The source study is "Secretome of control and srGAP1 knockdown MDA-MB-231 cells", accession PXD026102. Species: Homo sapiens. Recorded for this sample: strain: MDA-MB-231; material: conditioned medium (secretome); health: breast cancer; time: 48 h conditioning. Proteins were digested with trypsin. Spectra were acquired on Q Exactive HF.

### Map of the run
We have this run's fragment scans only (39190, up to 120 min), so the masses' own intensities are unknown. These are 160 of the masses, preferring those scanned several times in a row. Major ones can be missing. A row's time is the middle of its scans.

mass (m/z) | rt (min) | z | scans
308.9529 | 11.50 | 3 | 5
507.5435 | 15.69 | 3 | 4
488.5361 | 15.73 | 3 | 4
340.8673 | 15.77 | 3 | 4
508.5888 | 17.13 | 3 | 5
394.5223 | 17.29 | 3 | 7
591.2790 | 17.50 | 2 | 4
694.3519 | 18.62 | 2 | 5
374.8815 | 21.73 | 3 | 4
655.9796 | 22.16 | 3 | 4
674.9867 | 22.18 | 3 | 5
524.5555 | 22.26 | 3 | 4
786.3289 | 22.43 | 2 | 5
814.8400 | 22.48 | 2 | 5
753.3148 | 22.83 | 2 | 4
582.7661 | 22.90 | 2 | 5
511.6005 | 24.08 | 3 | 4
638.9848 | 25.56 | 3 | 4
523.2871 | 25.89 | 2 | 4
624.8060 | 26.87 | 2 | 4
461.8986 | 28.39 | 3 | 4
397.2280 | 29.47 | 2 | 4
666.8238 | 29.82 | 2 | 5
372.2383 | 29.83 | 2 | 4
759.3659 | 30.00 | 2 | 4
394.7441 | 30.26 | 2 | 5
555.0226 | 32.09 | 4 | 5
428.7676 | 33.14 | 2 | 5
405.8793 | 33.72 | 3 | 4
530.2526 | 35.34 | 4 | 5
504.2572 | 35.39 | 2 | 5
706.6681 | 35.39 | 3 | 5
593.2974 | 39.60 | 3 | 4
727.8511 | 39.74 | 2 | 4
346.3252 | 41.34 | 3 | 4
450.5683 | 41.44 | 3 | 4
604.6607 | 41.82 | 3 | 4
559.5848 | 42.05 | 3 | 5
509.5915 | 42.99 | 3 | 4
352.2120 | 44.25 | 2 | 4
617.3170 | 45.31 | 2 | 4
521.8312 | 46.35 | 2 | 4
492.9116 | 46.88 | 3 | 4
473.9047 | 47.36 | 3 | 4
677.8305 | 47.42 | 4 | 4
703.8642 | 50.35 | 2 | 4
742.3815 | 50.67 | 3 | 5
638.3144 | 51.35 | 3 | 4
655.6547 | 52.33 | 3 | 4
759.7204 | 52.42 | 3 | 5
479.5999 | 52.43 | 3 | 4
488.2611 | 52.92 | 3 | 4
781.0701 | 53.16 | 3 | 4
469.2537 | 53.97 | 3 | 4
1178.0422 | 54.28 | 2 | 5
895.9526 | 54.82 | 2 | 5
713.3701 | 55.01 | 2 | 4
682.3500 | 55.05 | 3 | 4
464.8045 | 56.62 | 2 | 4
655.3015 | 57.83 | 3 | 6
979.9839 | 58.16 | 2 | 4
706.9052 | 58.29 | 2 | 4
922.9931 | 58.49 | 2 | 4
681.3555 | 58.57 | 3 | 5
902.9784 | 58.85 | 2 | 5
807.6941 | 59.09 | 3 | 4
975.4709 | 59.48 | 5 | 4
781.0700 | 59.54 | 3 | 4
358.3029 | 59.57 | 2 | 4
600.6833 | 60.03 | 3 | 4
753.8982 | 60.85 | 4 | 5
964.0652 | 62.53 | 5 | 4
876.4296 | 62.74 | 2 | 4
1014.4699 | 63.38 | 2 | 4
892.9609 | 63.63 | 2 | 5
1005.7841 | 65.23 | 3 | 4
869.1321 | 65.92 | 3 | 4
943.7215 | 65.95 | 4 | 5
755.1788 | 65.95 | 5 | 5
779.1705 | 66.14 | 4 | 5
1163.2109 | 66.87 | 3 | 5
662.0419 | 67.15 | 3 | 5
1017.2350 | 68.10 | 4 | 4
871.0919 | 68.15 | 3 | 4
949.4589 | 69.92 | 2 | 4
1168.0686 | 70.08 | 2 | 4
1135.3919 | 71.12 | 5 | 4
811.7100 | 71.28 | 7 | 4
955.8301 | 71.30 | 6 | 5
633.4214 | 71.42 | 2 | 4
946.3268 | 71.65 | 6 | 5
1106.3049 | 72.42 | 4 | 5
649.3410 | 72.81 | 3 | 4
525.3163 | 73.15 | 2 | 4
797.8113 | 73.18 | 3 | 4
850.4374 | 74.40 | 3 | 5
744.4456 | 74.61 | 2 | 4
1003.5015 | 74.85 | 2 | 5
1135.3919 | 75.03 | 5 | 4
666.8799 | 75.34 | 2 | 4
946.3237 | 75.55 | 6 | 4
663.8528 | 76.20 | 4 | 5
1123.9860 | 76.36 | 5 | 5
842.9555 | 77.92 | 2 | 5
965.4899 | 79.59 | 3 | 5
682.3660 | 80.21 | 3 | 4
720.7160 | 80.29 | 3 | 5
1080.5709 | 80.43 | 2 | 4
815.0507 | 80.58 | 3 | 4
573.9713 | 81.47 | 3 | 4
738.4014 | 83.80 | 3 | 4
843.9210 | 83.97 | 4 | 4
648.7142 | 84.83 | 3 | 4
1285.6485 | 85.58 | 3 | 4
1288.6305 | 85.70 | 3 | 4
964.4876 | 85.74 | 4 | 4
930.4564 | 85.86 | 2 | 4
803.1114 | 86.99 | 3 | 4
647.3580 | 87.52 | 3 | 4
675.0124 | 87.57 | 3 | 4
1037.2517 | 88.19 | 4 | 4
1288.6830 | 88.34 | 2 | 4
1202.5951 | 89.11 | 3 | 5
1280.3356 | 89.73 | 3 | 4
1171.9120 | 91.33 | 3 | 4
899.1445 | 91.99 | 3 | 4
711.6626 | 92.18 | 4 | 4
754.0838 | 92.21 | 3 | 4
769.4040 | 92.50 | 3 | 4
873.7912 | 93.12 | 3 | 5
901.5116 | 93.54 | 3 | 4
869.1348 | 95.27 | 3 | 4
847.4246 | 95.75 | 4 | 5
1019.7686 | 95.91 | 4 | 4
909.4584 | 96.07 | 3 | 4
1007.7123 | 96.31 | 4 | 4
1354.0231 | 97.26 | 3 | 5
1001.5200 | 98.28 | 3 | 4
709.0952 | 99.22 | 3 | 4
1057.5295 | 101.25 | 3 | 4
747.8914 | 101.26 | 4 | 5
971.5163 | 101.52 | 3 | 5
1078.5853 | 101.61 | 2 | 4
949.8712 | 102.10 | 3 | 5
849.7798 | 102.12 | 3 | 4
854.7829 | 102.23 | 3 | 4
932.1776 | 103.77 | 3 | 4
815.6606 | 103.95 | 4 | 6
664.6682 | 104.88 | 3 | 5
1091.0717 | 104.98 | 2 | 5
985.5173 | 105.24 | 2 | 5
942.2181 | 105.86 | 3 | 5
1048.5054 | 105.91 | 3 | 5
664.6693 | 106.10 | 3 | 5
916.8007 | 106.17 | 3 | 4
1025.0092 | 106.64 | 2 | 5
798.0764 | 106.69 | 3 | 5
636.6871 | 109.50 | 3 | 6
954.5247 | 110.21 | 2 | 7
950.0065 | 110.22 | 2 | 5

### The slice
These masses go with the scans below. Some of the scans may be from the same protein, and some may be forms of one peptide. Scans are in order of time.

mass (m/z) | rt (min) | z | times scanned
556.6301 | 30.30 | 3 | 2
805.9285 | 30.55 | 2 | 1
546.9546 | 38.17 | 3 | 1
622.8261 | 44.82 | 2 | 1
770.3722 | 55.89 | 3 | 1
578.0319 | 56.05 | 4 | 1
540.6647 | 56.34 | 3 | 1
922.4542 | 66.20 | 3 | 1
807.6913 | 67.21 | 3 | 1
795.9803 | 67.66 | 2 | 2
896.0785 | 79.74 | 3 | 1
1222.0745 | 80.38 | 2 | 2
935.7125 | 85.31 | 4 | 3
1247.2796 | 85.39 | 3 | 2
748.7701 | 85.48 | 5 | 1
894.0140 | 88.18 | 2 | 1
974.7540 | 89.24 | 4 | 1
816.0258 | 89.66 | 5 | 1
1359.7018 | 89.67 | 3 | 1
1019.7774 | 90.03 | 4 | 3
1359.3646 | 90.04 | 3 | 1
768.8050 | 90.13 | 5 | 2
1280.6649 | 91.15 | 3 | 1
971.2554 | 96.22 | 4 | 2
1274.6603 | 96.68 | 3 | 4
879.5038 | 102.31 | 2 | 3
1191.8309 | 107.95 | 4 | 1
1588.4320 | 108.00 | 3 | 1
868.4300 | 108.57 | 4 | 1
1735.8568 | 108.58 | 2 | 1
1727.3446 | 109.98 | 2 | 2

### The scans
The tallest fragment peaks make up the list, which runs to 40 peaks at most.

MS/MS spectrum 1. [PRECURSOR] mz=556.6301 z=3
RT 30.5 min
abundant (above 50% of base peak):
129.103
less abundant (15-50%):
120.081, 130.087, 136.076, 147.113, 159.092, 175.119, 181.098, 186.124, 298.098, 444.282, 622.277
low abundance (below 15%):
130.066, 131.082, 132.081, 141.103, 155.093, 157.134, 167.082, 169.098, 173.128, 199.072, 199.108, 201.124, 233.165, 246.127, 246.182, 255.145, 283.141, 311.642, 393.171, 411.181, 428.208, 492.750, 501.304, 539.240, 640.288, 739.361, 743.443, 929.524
Fragment assignments:
147.113  y1
246.182  y2
444.282  y4
743.443  y6
929.524  y7
298.098  b2
411.181  b3
539.240  b4
640.288  b5
739.361  b6
129.103  y1-H2O
130.087  y1-NH3
393.171  b3-H2O
622.277  b5-H2O
311.642  b5-H2O++
159.092  Imm-W
Top candidate: HC(+57.02)LQTVWNK(+57.02)PTVK
Reliability: leaning, 70%

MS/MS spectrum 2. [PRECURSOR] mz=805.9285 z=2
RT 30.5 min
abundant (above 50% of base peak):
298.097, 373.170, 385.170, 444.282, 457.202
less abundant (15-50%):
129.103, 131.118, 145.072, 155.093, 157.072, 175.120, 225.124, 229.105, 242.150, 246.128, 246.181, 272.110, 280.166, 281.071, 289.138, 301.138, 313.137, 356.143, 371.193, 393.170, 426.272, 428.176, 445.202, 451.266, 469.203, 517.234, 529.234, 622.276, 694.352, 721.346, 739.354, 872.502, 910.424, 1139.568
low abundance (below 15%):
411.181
Fragment assignments:
246.181  y2
444.282  y4
872.502  y7
298.097  b2
411.181  b3
739.354  b6
129.103  y1-H2O
426.272  y4-H2O
393.170  b3-H2O
622.276  b5-H2O
721.346  b6-H2O
Top candidate: HC(+57.02)LQTVWNKPTVK
Reliability: fairly confident, 90%

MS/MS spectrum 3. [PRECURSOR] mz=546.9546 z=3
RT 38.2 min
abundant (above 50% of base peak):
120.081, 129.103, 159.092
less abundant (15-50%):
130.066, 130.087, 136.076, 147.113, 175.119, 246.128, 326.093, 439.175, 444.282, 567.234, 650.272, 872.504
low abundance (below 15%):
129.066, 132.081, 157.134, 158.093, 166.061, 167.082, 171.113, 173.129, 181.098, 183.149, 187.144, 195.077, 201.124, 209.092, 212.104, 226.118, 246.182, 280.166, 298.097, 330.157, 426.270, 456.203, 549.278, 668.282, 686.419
Against scan 2, the neutral mass is about 28.00 Da heavier. Recurring here: scan 2's y2, y4 and y7. Moved by the same mass: that scan's b2 to 326.093, b3 to 439.175.
Fragment assignments:
147.113  y1
246.182  y2
444.282  y4
686.419  y6
872.504  y7
166.061  b1
326.093  b2
439.175  b3
567.234  b4
668.282  b5
129.103  y1-H2O
130.087  y1-NH3
426.270  y4-H2O
650.272  b5-H2O
298.097  a2
173.129  internal TV-CO
201.124  internal TV
159.092  Imm-W
Top candidate: (+27.99)-HC(+57.02)LQTVWNKPTVK
Reliability: fairly confident, 90%

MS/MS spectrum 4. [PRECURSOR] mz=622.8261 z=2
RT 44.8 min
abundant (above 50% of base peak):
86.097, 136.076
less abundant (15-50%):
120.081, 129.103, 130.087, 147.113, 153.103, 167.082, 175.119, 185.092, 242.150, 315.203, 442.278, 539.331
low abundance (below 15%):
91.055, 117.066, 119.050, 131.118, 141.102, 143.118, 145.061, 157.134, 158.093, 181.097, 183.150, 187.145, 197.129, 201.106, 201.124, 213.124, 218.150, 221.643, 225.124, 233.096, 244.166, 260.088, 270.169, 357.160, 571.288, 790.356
Fragment assignments:
147.113  y1
218.150  y2
315.203  y3
129.103  y1-H2O
130.087  y1-NH3
201.124  y2-NH3
233.096  a2
357.160  internal PMQ
571.288  internal PMQTL
86.097  Imm-L/I
Top candidate: EMPMQTLVPAK
Reliability: fairly confident, 90%

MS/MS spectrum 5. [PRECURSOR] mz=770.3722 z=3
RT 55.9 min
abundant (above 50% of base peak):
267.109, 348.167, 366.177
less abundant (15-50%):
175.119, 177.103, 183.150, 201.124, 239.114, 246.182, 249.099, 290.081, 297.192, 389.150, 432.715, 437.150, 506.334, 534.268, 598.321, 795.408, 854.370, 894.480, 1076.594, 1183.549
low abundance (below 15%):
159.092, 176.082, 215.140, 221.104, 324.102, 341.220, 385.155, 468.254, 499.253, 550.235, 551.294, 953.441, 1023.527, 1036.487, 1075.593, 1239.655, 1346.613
Fragment assignments:
246.182  y2
506.334  y4
795.408  y6
894.480  y7
1023.527  y8
1183.549  y9
1346.613  y10
267.109  b2
366.177  b3
534.268  b5
432.715  b8++
249.099  b2-H2O
348.167  b3-H2O
239.114  a2
290.081  internal C(+57.02)E
297.192  internal PAK
324.102  internal YC(+57.02)
389.150  internal C(+57.02)EV
437.150  internal C(+57.02)EF
499.253  internal PAKSD
550.235  internal C(+57.02)EFL
598.321  internal PAKSDV
Top candidate: HEVPAKSDVYC(+57.02)EVC(+57.02)EFLVK
Reliability: confident, 99%

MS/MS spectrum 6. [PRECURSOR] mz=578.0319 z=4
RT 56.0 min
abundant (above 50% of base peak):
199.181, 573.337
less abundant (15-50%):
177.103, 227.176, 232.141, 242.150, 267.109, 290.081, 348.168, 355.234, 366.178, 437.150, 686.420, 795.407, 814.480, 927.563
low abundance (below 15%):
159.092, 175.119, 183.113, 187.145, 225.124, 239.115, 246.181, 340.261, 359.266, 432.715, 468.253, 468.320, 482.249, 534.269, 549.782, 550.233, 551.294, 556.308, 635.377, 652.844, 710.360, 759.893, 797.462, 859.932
The same neutral mass as scan 5, in a different charge state and at about the same time. Shared peaks include that scan's b2, b3, b5, b8++, y2 and y6.
Fragment assignments:
246.181  y2
359.266  y3
635.377  y5
795.407  y6
267.109  b2
366.178  b3
534.269  b5
432.715  b8++
482.249  b9++
348.168  b3-H2O
239.115  a2
Top candidate: HEVPAKSDVYC(+57.02)EVC(+57.02)EFLVK
Reliability: confident, 99%
Likely interfering peptide: LLLQIPSTIR, charge 2, m/z 577.37; its peaks: y1 175.119, b2 227.176, b3 340.261, b4 468.320, y5 573.337, y6 686.420, y7 814.480, y8 927.563

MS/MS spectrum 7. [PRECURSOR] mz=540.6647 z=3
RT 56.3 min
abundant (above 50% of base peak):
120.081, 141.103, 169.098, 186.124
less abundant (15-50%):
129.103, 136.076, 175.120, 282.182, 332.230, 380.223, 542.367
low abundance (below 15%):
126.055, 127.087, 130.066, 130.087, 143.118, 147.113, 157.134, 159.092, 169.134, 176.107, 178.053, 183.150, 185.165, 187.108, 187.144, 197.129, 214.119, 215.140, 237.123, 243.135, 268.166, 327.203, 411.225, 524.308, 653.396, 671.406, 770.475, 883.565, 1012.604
Fragment assignments:
147.113  y1
332.230  y2
542.367  y4
671.406  y5
770.475  y6
883.565  y7
1012.604  y8
214.119  b2
327.203  b3
129.103  y1-H2O
130.087  y1-NH3
653.396  y5-H2O
186.124  a2
282.182  internal IPA
411.225  internal PALE
524.308  internal PALEL
Top candidate: NVIPALELVEPIK(+57.02)K
Reliability: leaning, 75%

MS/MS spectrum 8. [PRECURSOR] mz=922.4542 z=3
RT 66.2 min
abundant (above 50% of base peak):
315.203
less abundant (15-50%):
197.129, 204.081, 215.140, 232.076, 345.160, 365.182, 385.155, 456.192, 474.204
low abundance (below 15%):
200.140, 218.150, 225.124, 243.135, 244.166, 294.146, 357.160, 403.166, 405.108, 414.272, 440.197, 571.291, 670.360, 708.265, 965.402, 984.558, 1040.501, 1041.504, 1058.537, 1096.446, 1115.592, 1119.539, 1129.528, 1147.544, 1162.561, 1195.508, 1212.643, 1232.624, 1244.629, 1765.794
Fragment assignments:
218.150  y2
315.203  y3
414.272  y4
984.558  y9
1115.592  y10
1040.501  y18++
243.135  b2
403.166  b3
474.204  b4
200.140  y2-H2O
225.124  b2-H2O
385.155  b3-H2O
456.192  b4-H2O
215.140  a2
197.129  internal VP
204.081  internal C(+57.02)A-CO
232.076  internal C(+57.02)A
345.160  internal IC(+57.02)A
357.160  internal PMQ
405.108  internal C(+57.02)DE
571.291  internal PMQTL
670.360  internal PMQTLV
Top candidate: EIC(+57.02)ALVGFC(+57.02)DEVKEMPMQTLVPAK
Reliability: fairly confident, 90%

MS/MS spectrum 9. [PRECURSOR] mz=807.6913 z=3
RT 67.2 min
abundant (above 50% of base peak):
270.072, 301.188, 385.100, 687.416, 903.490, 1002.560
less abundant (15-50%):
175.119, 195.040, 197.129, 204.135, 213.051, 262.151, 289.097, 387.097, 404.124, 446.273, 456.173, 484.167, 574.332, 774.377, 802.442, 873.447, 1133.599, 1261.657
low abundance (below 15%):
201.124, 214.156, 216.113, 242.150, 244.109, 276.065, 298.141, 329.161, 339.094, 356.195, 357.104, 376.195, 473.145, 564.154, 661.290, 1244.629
Fragment assignments:
175.119  y1
446.273  y4
574.332  y5
687.416  y6
802.442  y7
903.490  y8
1002.560  y9
1133.599  y10
1261.657  y11
213.051  b2
270.072  b3
385.100  b4
484.167  b5
1244.629  y11-NH3
195.040  b2-H2O
357.104  a4
456.173  a5
201.124  internal VT
214.156  internal IQ-CO
242.150  internal IQ
276.065  internal DC(+57.02)
289.097  internal C(+57.02)Q
404.124  internal C(+57.02)QD
564.154  internal C(+57.02)QDC(+57.02)
Top candidate: DN(-17.03)GDVC(+57.02)QDC(+57.02)IQMVTDIQTAVR
Reliability: leaning, 75%

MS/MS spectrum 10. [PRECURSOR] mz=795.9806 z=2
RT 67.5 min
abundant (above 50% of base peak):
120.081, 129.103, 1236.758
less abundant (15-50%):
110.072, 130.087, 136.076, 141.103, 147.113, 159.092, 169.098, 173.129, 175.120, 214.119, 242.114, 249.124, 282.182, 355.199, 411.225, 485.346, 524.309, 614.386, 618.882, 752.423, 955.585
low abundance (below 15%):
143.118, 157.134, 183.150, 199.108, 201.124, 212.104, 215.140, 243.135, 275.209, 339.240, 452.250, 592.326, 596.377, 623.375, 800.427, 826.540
Fragment assignments:
147.113  y1
275.209  y2
485.346  y4
614.386  y5
826.540  y7
955.585  y8
1236.758  y11
618.882  y11++
242.114  b2
355.199  b3
452.250  b4
129.103  y1-H2O
130.087  y1-NH3
596.377  y5-H2O
214.119  a2
282.182  internal IPA
339.240  internal PIK
411.225  internal PALE
524.309  internal PALEL
623.375  internal PALELV
Top candidate: (+27.99)-NVIPALELVEPIKK
Reliability: leaning, 80%

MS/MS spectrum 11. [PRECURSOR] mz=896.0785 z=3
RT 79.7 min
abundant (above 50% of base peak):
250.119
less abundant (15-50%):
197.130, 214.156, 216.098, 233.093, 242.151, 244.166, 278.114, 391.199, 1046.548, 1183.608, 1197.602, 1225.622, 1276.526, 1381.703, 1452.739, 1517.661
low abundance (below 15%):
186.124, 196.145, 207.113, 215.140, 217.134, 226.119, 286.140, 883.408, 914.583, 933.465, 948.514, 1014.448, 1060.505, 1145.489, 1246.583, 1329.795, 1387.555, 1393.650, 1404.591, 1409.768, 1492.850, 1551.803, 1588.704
Fragment assignments:
244.166  y2
883.408  y7
1014.448  y8
1145.489  y9
1276.526  y10
1404.591  y11
1517.661  y12
1588.704  y13
278.114  b2
391.199  b3
1387.555  y11-NH3
1393.650  b12-NH3
250.119  a2
214.156  internal IQ-CO
216.098  internal SQ
226.119  internal QP
242.151  internal IQ
Top candidate: NYISQYSEIAIQMMMHMDQQPK
Reliability: fairly confident, 90%

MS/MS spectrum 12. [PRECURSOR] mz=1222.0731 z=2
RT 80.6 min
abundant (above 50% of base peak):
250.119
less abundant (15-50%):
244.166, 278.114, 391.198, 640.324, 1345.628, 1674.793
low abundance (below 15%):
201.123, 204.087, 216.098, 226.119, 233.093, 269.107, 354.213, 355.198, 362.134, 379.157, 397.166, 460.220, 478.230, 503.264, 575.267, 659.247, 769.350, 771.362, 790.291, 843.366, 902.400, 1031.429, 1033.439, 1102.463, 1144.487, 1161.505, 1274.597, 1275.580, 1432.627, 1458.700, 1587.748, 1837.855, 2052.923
Fragment assignments:
244.166  y2
503.264  y4
640.324  y5
771.362  y6
902.400  y7
1033.439  y8
1161.505  y9
1274.597  y10
1345.628  y11
1458.700  y12
1587.748  y13
1674.793  y14
1837.855  y15
2052.923  y17
278.114  b2
391.198  b3
478.230  b4
769.350  b6
354.213  y3-H2O
355.198  y3-NH3
1144.487  y9-NH3
460.220  b4-H2O
250.119  a2
201.123  internal IS
216.098  internal SQ
226.119  internal QP
269.107  internal MH
397.166  internal HMQ
Top candidate: NYISQYSEIAIQMMMHMQPK
Reliability: confident, 99%

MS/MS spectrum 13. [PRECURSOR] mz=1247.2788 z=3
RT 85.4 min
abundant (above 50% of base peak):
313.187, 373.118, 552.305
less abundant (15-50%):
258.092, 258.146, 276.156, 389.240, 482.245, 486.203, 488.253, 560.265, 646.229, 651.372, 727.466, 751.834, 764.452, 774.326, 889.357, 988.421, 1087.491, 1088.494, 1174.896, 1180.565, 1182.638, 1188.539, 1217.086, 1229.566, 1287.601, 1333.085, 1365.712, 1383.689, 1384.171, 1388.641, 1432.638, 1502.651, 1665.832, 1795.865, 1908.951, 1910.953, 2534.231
Fragment assignments:
276.156  y2
389.240  y3
552.305  y4
651.372  y5
764.452  y6
1365.712  y11
1665.832  y14
1383.689  y25++
1180.565  y31+++
1188.539  b10
1287.601  b11
1388.641  b12
258.146  y2-H2O
2534.231  y23-H2O
1229.566  b23-H2O++
373.118  internal PC(+57.02)D
486.203  internal LPC(+57.02)D
488.253  internal DMLK
646.229  internal PC(+57.02)DIC(+57.02)
774.326  internal PC(+57.02)DIC(+57.02)K
Top candidate: SLPC(+57.02)DIC(+57.02)KDVVTAAGDMLKDNATEEEILVYLEK
Reliability: fairly confident, 90%

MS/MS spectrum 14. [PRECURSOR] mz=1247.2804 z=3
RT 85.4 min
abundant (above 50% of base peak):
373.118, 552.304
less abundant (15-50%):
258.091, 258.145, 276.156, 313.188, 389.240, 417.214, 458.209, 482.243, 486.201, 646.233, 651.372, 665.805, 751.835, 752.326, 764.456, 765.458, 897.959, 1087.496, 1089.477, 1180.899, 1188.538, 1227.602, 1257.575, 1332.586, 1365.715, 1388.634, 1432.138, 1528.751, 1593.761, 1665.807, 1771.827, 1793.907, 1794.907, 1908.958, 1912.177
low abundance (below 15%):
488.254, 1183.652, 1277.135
Same precursor as scan 13 and at about the same time. Shared peaks include that scan's b10, y2, y3, y4, y5, y6, y11 and y14.
Fragment assignments:
276.156  y2
389.240  y3
552.304  y4
651.372  y5
764.456  y6
1365.715  y11
1665.807  y14
1793.907  y15
458.209  b4
1089.477  b9
1188.538  b10
1432.138  b26++
258.145  y2-H2O
373.118  internal PC(+57.02)D
486.201  internal LPC(+57.02)D
488.254  internal DMLK
646.233  internal PC(+57.02)DIC(+57.02)
1794.907  y15 13C
Top candidate: SLPC(+57.02)DIC(+57.02)KDVVTAAGDMLKDNATEEEILVYLEK
Reliability: fairly confident, 90%

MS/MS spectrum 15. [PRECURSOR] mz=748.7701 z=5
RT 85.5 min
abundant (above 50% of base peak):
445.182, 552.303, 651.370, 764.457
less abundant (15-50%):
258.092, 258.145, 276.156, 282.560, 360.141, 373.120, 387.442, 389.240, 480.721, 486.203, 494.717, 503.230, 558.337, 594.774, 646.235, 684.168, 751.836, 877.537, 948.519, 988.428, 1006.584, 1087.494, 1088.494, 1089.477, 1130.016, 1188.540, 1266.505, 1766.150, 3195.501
The same neutral mass as scan 13, at another charge and at about the same time. Recurring here: scan 13's b10, y2, y3, y4, y5 and y6.
Fragment assignments:
276.156  y2
389.240  y3
552.303  y4
651.370  y5
764.457  y6
877.537  y7
1006.584  y8
1089.477  b9
1188.540  b10
594.774  b10++
258.145  y2-H2O
258.092  internal PC(+57.02)
360.141  internal TEE
373.120  internal PC(+57.02)D
486.203  internal LPC(+57.02)D
503.230  internal C(+57.02)KDV
646.235  internal PC(+57.02)DIC(+57.02)
Top candidate: SLPC(+57.02)DIC(+57.02)KDVVTAAGDMLKDNATEEEILVYLEK
Reliability: fairly confident, 90%

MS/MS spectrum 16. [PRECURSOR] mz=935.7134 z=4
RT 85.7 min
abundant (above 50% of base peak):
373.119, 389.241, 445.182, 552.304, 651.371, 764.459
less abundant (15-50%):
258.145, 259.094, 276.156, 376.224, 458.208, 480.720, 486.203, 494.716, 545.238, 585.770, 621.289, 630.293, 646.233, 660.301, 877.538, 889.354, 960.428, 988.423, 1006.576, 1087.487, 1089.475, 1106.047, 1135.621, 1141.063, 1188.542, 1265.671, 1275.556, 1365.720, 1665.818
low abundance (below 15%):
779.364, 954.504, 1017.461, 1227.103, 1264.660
The same neutral mass as scan 14, at another charge and at about the same time. The peaks in common include scan 14's b10, y2, y3, y4, y5, y6, y11 and y14.
Fragment assignments:
276.156  y2
389.241  y3
552.304  y4
651.371  y5
764.459  y6
877.538  y7
1006.576  y8
1135.621  y9
1264.660  y10
1365.720  y11
1665.818  y14
1141.063  y20++
1227.103  y22++
458.208  b4
1089.475  b9
545.238  b9++
1188.542  b10
258.145  y2-H2O
585.770  b10-H2O++
259.094  internal EE
373.119  internal PC(+57.02)D
376.224  internal LVY
486.203  internal LPC(+57.02)D
646.233  internal PC(+57.02)DIC(+57.02)
1265.671  y10 13C
Top candidate: SLPC(+57.02)DIC(+57.02)KDVVTAAGDMLKDNATEEEILVYLEK
Reliability: confident, 99%

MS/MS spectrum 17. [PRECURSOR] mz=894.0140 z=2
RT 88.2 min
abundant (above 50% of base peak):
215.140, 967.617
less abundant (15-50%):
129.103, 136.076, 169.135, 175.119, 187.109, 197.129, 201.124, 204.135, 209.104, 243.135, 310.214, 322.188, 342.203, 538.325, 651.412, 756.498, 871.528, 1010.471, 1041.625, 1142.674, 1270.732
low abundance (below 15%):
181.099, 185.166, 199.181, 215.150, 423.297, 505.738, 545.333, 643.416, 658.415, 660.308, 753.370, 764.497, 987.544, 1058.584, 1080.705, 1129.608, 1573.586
Fragment assignments:
204.135  y1
545.333  y4
658.415  y5
967.617  y8
1080.705  y9
243.135  b2
342.203  b3
1129.608  b10
187.109  y1-NH3
215.140  a2
310.214  internal LPV
423.297  internal LPVI
538.325  internal PVILD
651.412  internal PVILDI
136.076  Imm-Y
Top candidate: EIVDSYLPVILDIIK(+57.02)
Reliability: doubtful, 30%
Could also be: EIVDSYLPVILD(+57.02)IIK (doubtful, 5%)
Too few site-determining ions to place the modification firmly.

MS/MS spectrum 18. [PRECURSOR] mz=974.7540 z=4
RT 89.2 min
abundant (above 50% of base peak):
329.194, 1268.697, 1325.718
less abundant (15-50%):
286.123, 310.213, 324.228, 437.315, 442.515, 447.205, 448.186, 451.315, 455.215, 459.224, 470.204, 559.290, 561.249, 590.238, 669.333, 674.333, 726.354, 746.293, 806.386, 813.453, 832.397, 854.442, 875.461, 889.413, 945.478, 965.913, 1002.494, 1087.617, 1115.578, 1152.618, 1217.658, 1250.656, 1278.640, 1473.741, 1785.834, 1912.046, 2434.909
Fragment assignments:
329.194  y3
726.354  y6
889.413  y7
1002.494  y8
1115.578  y9
1325.718  y11
813.453  b7
1152.618  b10
806.386  b14-NH3++
324.228  internal IPL
447.205  internal APFM
455.215  internal PELD
561.249  internal PFMAN
674.333  internal PFMANI
Top candidate: QLESNKIPELDMTEVVAPFMANIPLLLYPQD(+57.02)GPR
Reliability: doubtful, 35%

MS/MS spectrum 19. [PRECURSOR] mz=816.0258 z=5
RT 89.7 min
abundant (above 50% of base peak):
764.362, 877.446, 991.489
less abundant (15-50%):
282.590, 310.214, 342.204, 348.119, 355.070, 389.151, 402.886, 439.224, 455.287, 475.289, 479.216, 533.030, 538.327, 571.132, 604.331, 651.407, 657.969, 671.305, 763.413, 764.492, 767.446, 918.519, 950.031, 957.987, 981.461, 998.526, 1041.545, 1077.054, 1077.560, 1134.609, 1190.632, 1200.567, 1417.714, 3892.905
Fragment assignments:
475.289  y4
604.331  y5
764.362  y6
877.446  y7
439.224  y7++
991.489  y8
342.204  b3
998.526  b9-H2O
310.214  internal LPV
389.151  internal EVC(+57.02)
455.287  internal ILDI
479.216  internal DSYL
538.327  internal PVILD
651.407  internal PVILDI
Top candidate: EIVDSYLPVILDIIKGEMSRPGEVC(+57.02)SALNLC(+57.02)ESLQK
Reliability: tentative, 60%

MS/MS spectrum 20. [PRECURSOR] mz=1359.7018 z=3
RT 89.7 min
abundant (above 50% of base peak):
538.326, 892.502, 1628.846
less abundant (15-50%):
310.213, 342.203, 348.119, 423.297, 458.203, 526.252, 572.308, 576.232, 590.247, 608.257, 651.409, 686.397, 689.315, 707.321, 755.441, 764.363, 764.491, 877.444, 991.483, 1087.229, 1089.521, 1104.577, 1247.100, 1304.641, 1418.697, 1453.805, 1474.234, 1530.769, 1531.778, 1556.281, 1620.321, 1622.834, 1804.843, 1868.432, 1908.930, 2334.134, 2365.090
Fragment assignments:
764.363  y6
877.444  y7
991.483  y8
1104.577  y9
1804.843  y16
2365.090  y21
1247.100  y22++
1474.234  y26++
1530.769  y27++
1628.846  y29++
342.203  b3
707.321  b6
1620.321  y29-NH3++
1908.930  y34-NH3++
526.252  b5-H2O
689.315  b6-H2O
310.213  internal LPV
348.119  internal EMS
423.297  internal LPVI
538.326  internal PVILD
651.409  internal PVILDI
Top candidate: EIVDSYLPVILDIIKGEMSRPGEVC(+57.02)SALNLC(+57.02)ESLQK as its M+1 isotope
Reliability: fairly confident, 90%

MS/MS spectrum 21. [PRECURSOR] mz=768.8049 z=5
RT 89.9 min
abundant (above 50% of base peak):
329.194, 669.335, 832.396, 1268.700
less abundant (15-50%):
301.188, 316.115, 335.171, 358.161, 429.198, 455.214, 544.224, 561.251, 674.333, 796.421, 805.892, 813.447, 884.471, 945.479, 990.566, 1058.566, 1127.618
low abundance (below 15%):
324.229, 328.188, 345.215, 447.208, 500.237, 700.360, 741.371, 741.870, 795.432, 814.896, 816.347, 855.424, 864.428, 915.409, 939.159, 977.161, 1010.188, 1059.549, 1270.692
Fragment assignments:
329.194  y3
669.335  y6
335.171  y6++
832.396  y7
945.479  y8
1058.566  y9
1268.700  y11
700.360  b6
813.447  b7
814.896  b14++
864.428  b15++
795.432  b7-H2O
796.421  b7-NH3
741.371  b13-H2O++
805.892  b14-H2O++
855.424  b15-H2O++
324.229  internal IPL
328.188  internal EVV
358.161  internal ELD
447.208  internal APFM
455.214  internal PELD
561.251  internal PFMAN
674.333  internal PFMANI
741.870  b13-H2O++ 13C
Top candidate: QLESNKIPELDMTEVVAPFMANIPLLLYPQDGPR as its M+1 isotope
Reliability: fairly confident, 85%

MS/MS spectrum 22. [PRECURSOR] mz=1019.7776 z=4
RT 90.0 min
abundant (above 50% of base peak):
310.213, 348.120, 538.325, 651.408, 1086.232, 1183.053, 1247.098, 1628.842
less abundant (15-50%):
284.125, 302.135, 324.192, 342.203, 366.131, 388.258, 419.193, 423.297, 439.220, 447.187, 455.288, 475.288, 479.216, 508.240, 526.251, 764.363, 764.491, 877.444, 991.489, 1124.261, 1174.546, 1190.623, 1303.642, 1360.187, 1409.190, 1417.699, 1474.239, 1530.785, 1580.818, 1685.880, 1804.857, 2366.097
Fragment assignments:
388.258  y3
475.288  y4
764.363  y6
877.444  y7
991.489  y8
1804.857  y16
1183.053  y21++
1247.098  y22++
1303.642  y23++
1360.187  y24++
1417.699  y25++
1474.239  y26++
1530.785  y27++
1628.842  y29++
1086.232  y29+++
342.203  b3
1174.546  y21-NH3++
1409.190  y25-NH3++
324.192  b3-H2O
526.251  b5-H2O
284.125  internal PGE
302.135  internal VDS
310.213  internal LPV
348.120  internal DSY-H2O
366.131  internal DSY
423.297  internal LPVI
455.288  internal ILDI
479.216  internal DSYL
538.325  internal PVILD
651.408  internal PVILDI
Top candidate: EIVDSYLPVILDIIKGEMSRPGEVC(+57.02)SALNLC(+57.02)ESLQK
Reliability: fairly confident, 90%

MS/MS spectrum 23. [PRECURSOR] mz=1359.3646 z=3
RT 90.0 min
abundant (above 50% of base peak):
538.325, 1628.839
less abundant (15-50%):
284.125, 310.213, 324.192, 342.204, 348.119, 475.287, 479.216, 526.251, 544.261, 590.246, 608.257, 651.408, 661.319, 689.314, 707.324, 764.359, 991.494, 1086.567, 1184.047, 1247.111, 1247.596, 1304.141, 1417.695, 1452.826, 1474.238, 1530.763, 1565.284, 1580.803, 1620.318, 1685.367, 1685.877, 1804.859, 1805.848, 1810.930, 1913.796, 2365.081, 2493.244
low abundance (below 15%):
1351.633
Same neutral mass as scan 22, at another charge and at about the same time. Recurring here: scan 22's y6, y8, y16, y22++, y25++, y26++, y27++ and y29++.
Fragment assignments:
475.287  y4
764.359  y6
991.494  y8
1804.859  y16
2365.081  y21
1247.111  y22++
1417.695  y25++
1474.238  y26++
1530.763  y27++
1628.839  y29++
1685.367  y30++
342.204  b3
544.261  b5
707.324  b6
1086.567  y9-H2O
1620.318  y29-NH3++
324.192  b3-H2O
526.251  b5-H2O
689.314  b6-H2O
284.125  internal PGE
310.213  internal LPV
348.119  internal EMS
479.216  internal DSYL
538.325  internal PVILD
651.408  internal PVILDI
1685.877  y30++ 13C
1805.848  y16 13C
Top candidate: EIVDSYLPVILDIIKGEMSRPGEVC(+57.02)SALNLC(+57.02)ESLQK
Reliability: fairly confident, 90%

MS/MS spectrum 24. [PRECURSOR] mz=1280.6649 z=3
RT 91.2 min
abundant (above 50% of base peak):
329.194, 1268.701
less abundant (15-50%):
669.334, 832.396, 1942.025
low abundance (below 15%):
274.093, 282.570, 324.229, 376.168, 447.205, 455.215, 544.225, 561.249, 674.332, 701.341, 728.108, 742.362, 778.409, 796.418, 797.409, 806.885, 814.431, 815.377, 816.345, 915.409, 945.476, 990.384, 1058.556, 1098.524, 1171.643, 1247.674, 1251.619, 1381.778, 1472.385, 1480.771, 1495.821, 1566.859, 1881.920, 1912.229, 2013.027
Fragment assignments:
329.194  y3
669.334  y6
832.396  y7
945.476  y8
1058.556  y9
1171.643  y10
1268.701  y11
1381.778  y12
1495.821  y13
1566.859  y14
1942.025  y17
2013.027  y18
701.341  b6
814.431  b7
815.377  b14++
796.418  b7-H2O
797.409  b7-NH3
1251.619  b11-NH3
742.362  b13-NH3++
806.885  b14-NH3++
1881.920  b17-NH3
324.229  internal IPL
376.168  internal PFM
447.205  internal APFM
455.215  internal PELD
561.249  internal PFMAN
674.332  internal PFMANI
Top candidate: QLESN(+0.98)KIPELDMTEVVAPFMANIPLLLYPQDGPR
Reliability: fairly confident, 90%

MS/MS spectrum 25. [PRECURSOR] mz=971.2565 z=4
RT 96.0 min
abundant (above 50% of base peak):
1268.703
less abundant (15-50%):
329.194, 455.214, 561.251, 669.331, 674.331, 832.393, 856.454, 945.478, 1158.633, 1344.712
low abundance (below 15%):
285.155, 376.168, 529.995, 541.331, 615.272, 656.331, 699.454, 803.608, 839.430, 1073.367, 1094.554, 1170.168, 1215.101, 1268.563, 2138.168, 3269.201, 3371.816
Fragment assignments:
329.194  y3
669.331  y6
832.393  y7
945.478  y8
1268.703  y11
285.155  b2
615.272  b5
856.454  b7
839.430  b7-NH3
376.168  internal PFM
455.214  internal PELD
561.251  internal PFMAN
674.331  internal PFMANI
Top candidate: (+43.01)-QLESNKIPELDMTEVVAPFMANIPLLLYPQDGPR
Reliability: tentative, 40%

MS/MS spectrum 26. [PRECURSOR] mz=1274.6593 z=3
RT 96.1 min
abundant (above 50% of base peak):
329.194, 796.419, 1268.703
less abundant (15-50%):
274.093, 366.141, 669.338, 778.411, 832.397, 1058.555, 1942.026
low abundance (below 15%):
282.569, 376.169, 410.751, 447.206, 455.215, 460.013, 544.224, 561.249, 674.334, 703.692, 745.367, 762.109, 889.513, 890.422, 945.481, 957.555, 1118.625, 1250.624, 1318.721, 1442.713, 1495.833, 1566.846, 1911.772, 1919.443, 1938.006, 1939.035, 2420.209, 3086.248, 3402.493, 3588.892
Relative to scan 24, this peptide measures about 18.02 Da lighter. Shared peaks include scan 24's y6, y7, y8, y9, y11, y13, y14 and y17. Shifted by that mass: that scan's b7 to 796.419.
Fragment assignments:
329.194  y3
669.338  y6
832.397  y7
945.481  y8
1058.555  y9
1268.703  y11
1495.833  y13
1566.846  y14
1942.026  y17
796.419  b7
1250.624  b11
778.411  b7-H2O
376.169  internal PFM
447.206  internal APFM
455.215  internal PELD
561.249  internal PFMAN
674.334  internal PFMANI
Top candidate: (-17.03)-QLESNKIPELDMTEVVAPFMANIPLLLYPQDGPR
Reliability: fairly confident, 90%

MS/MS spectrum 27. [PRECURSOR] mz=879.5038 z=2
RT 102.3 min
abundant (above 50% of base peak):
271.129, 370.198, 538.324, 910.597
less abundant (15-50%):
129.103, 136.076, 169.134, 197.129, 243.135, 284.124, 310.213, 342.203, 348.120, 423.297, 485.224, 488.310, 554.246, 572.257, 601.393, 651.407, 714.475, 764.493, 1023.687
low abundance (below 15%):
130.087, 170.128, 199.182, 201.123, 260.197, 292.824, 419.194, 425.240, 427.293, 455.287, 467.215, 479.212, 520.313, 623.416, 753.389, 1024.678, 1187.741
Fragment assignments:
260.197  y2
488.310  y4
601.393  y5
714.475  y6
910.597  y8
1023.687  y9
271.129  b2
370.198  b3
485.224  b4
572.257  b5
129.103  y1-H2O
130.087  y1-NH3
467.215  b4-H2O
554.246  b5-H2O
243.135  a2
342.203  a3
169.134  internal PV-CO
197.129  internal PV
310.213  internal LPV
423.297  internal LPVI
455.287  internal ILDI
479.212  internal DSYL
538.324  internal PVILD
651.407  internal PVILDI
136.076  Imm-Y
Top candidate: (+27.99)-EIVDSYLPVILDIIK
Reliability: fairly confident, 90%

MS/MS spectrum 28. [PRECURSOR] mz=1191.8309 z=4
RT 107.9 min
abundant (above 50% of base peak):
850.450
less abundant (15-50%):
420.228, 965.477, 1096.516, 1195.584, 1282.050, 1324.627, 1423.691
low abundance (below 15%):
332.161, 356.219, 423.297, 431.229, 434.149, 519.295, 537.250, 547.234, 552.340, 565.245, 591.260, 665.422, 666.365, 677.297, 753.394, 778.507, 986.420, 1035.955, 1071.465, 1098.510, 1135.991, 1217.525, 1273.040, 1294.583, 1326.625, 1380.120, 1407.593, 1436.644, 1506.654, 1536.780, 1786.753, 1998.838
Fragment assignments:
420.228  y3
519.295  y4
666.365  y5
753.394  y6
850.450  y7
965.477  y8
1096.516  y9
1195.584  y10
1324.627  y11
1423.691  y12
1536.780  y13
565.245  b5
986.420  b16++
1035.955  b17++
1071.465  b18++
1135.991  b19++
1217.525  b20++
1282.050  b21++
1380.120  b23++
1436.644  b24++
434.149  b4-H2O
547.234  b5-H2O
1273.040  b21-H2O++
537.250  a5
332.161  internal PSF
356.219  internal LIE
423.297  internal PVLI
431.229  internal PSFV
552.340  internal PVLIE
591.260  internal PSFVC(+57.02)
665.422  internal PVLIEI
Top candidate: GC(+57.02)SFLPDPYQKQC(+57.02)DQFVAEYEPVLIEILVEVMDPSFVC(+57.02)LK as its M+1 isotope
Reliability: confident, 99%

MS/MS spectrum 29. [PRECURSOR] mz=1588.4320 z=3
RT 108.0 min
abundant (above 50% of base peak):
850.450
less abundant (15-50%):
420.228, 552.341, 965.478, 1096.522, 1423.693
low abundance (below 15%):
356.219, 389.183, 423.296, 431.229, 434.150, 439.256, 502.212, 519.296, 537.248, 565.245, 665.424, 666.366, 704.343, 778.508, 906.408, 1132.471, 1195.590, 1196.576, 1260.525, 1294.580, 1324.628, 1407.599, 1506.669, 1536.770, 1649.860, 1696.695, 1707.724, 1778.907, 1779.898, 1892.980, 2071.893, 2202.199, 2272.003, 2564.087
Fragment assignments:
420.228  y3
519.296  y4
666.366  y5
850.450  y7
965.478  y8
1096.522  y9
1195.590  y10
1324.628  y11
1423.693  y12
1536.770  y13
1649.860  y14
1778.907  y15
565.245  b5
1696.695  b14
434.150  b4-H2O
537.248  a5
356.219  internal LIE
389.183  internal PYQ
423.296  internal PVLI
431.229  internal PSFV
439.256  internal EPVL
552.341  internal PVLIE
665.424  internal PVLIEI
704.343  internal PSFVC(+57.02)L
1779.898  y15 13C
Top candidate: GC(+57.02)SFLPDPYQKQC(+57.02)DQFVAEYEPVLIEILVEVMDPSFVC(+57.02)LK
Reliability: fairly confident, 90%

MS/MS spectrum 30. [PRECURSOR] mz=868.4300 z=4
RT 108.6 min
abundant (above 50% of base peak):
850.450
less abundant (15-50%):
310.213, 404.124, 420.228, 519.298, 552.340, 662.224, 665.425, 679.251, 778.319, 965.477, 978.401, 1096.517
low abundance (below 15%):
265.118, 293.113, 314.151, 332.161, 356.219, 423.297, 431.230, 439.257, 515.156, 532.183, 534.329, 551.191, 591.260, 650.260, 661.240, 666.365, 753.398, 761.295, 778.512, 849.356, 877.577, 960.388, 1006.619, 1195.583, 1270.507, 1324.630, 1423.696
Compared with scan 29, this peptide measures about 1292.58 Da lighter. Recurring here: that scan's y4, y5, y7, y8, y9, y10, y11 and y12.
Fragment assignments:
420.228  y3
519.298  y4
666.365  y5
753.398  y6
850.450  y7
965.477  y8
1096.517  y9
1195.583  y10
1324.630  y11
1423.696  y12
404.124  b3
532.183  b4
679.251  b5
778.319  b6
849.356  b7
978.401  b8
1270.507  b10
515.156  b4-NH3
661.240  b5-H2O
662.224  b5-NH3
761.295  b6-NH3
960.388  b8-H2O
265.118  internal EY-CO
293.113  internal EY
310.213  internal PVL
314.151  internal PSF-H2O
332.161  internal PSF
356.219  internal LIE
423.297  internal PVLI
431.230  internal PSFV
439.257  internal EPVL
551.191  internal C(+57.02)DQF
552.340  internal PVLIE
591.260  internal PSFVC(+57.02)
665.425  internal PVLIEI
Top candidate: QC(+57.02)DQFVAEYEPVLIEILVEVMDPSFVC(+57.02)LK
Reliability: confident, 99%

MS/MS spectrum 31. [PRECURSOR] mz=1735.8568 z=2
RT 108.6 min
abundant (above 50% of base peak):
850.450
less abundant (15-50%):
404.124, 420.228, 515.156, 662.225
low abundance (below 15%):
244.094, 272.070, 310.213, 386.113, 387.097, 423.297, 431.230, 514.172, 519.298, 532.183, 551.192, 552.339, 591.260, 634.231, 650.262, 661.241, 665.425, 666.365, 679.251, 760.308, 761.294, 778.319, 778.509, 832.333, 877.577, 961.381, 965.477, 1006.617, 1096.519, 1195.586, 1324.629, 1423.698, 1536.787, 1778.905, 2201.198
Same neutral mass as scan 30, in a different charge state and at about the same time. Recurring here: scan 30's y4, y5, y7, y8, y9, y10, y11 and y12.
Fragment assignments:
420.228  y3
519.298  y4
666.365  y5
850.450  y7
965.477  y8
1096.519  y9
1195.586  y10
1324.629  y11
1423.698  y12
1536.787  y13
1778.905  y15
2201.198  y19
404.124  b3
532.183  b4
679.251  b5
778.319  b6
272.070  b2-NH3
386.113  b3-H2O
387.097  b3-NH3
514.172  b4-H2O
515.156  b4-NH3
661.241  b5-H2O
662.225  b5-NH3
760.308  b6-H2O
761.294  b6-NH3
832.333  b7-NH3
961.381  b8-NH3
244.094  internal DQ
310.213  internal PVL
423.297  internal PVLI
431.230  internal PSFV
551.192  internal C(+57.02)DQF
552.339  internal PVLIE
591.260  internal PSFVC(+57.02)
665.425  internal PVLIEI
Top candidate: QC(+57.02)DQFVAEYEPVLIEILVEVMDPSFVC(+57.02)LK
Reliability: confident, 99%

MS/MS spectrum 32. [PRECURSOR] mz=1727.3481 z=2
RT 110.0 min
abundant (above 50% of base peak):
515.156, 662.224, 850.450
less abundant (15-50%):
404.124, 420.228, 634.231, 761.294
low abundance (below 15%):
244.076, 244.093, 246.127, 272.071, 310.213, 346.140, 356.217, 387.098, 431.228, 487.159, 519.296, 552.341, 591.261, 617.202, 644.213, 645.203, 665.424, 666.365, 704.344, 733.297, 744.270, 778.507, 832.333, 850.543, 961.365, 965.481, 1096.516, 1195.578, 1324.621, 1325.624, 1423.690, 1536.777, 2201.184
Against scan 30, the neutral mass is about 17.01 Da lighter. Recurring here: that scan's y4, y5, y7, y8, y9, y10, y11 and y12. Shifted by that mass: scan 30's b6 to 761.294, b7 to 832.333.
Fragment assignments:
420.228  y3
519.296  y4
666.365  y5
850.450  y7
965.481  y8
1096.516  y9
1195.578  y10
1324.621  y11
1423.690  y12
1536.777  y13
2201.184  y19
272.071  b2
387.098  b3
515.156  b4
662.224  b5
761.294  b6
832.333  b7
961.365  b8
644.213  b5-H2O
645.203  b5-NH3
744.270  b6-NH3
244.076  a2
487.159  a4
634.231  a5
733.297  a6
244.093  internal DQ
310.213  internal PVL
356.217  internal LIE
404.124  internal C(+57.02)DQ
431.228  internal PSFV
552.341  internal PVLIE
591.261  internal PSFVC(+57.02)
665.424  internal PVLIEI
704.344  internal PSFVC(+57.02)L
1325.624  y11 13C
Top candidate: (-17.03)-QC(+57.02)DQFVAEYEPVLIEILVEVMDPSFVC(+57.02)LK
Reliability: confident, 99%

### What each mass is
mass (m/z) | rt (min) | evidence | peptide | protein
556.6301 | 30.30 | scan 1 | HC(+57.02)LQTVWNK(+57.02)PTVK (uncertain) | PSAP, if the peptide is right
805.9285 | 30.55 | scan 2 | HC(+57.02)LQTVWNKPTVK | PSAP
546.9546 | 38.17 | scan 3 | (+27.99)-HC(+57.02)LQTVWNKPTVK | PSAP
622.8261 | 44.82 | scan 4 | EMPMQTLVPAK | PSAP
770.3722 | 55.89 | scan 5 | HEVPAKSDVYC(+57.02)EVC(+57.02)EFLVK | PSAP
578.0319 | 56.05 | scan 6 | HEVPAKSDVYC(+57.02)EVC(+57.02)EFLVK | PSAP
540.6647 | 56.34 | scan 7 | NVIPALELVEPIK(+57.02)K (uncertain) | PSAP, if the peptide is right
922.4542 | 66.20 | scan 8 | EIC(+57.02)ALVGFC(+57.02)DEVKEMPMQTLVPAK | PSAP
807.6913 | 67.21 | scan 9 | DN(-17.03)GDVC(+57.02)QDC(+57.02)IQMVTDIQTAVR (uncertain) | PSAP, if the peptide is right
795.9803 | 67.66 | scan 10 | (+27.99)-NVIPALELVEPIKK (uncertain) | PSAP, if the peptide is right
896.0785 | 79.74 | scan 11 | NYISQYSEIAIQMMMHMDQQPK | a variant or close relative of PSAP
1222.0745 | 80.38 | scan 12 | NYISQYSEIAIQMMMHMQPK | PSAP
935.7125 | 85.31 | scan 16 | SLPC(+57.02)DIC(+57.02)KDVVTAAGDMLKDNATEEEILVYLEK | PSAP
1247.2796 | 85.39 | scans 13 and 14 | SLPC(+57.02)DIC(+57.02)KDVVTAAGDMLKDNATEEEILVYLEK | PSAP
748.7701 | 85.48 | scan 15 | SLPC(+57.02)DIC(+57.02)KDVVTAAGDMLKDNATEEEILVYLEK | PSAP
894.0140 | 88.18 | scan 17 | EIVDSYLPVILDIIK(+57.02) (only a guess) | PSAP, if the peptide is right
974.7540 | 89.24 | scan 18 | QLESNKIPELDMTEVVAPFMANIPLLLYPQD(+57.02)GPR (only a guess) | PSAP, if the peptide is right
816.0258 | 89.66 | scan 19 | EIVDSYLPVILDIIKGEMSRPGEVC(+57.02)SALNLC(+57.02)ESLQK (uncertain) | PSAP, if the peptide is right
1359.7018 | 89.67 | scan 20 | EIVDSYLPVILDIIKGEMSRPGEVC(+57.02)SALNLC(+57.02)ESLQK as its M+1 isotope | PSAP
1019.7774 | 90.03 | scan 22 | EIVDSYLPVILDIIKGEMSRPGEVC(+57.02)SALNLC(+57.02)ESLQK | PSAP
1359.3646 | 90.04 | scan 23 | EIVDSYLPVILDIIKGEMSRPGEVC(+57.02)SALNLC(+57.02)ESLQK | PSAP
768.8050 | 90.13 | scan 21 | QLESNKIPELDMTEVVAPFMANIPLLLYPQDGPR as its M+1 isotope | PSAP
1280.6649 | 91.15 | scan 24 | QLESN(+0.98)KIPELDMTEVVAPFMANIPLLLYPQDGPR | PSAP
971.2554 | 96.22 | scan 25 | (+43.01)-QLESNKIPELDMTEVVAPFMANIPLLLYPQDGPR (only a guess) | PSAP, if the peptide is right
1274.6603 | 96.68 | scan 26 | (-17.03)-QLESNKIPELDMTEVVAPFMANIPLLLYPQDGPR | PSAP
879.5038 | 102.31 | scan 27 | (+27.99)-EIVDSYLPVILDIIK | PSAP
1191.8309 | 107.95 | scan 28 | GC(+57.02)SFLPDPYQKQC(+57.02)DQFVAEYEPVLIEILVEVMDPSFVC(+57.02)LK as its M+1 isotope | PSAP
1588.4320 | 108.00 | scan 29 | GC(+57.02)SFLPDPYQKQC(+57.02)DQFVAEYEPVLIEILVEVMDPSFVC(+57.02)LK | PSAP
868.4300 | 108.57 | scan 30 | QC(+57.02)DQFVAEYEPVLIEILVEVMDPSFVC(+57.02)LK | PSAP
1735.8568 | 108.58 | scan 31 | QC(+57.02)DQFVAEYEPVLIEILVEVMDPSFVC(+57.02)LK | PSAP
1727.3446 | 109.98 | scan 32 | (-17.03)-QC(+57.02)DQFVAEYEPVLIEILVEVMDPSFVC(+57.02)LK | PSAP

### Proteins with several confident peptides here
- Scans 2, 3, 4, 5, 6, 8, 11, 12, 13, 14, 15, 16, 20, 21, 22, 23, 24, 26, 27, 28, 29, 30, 31 and 32: 12 peptides of Prosaposin (PSAP, P07602) or of its close relatives. Scans 1, 7, 9, 10, 17, 18, 19 and 25 may belong here too.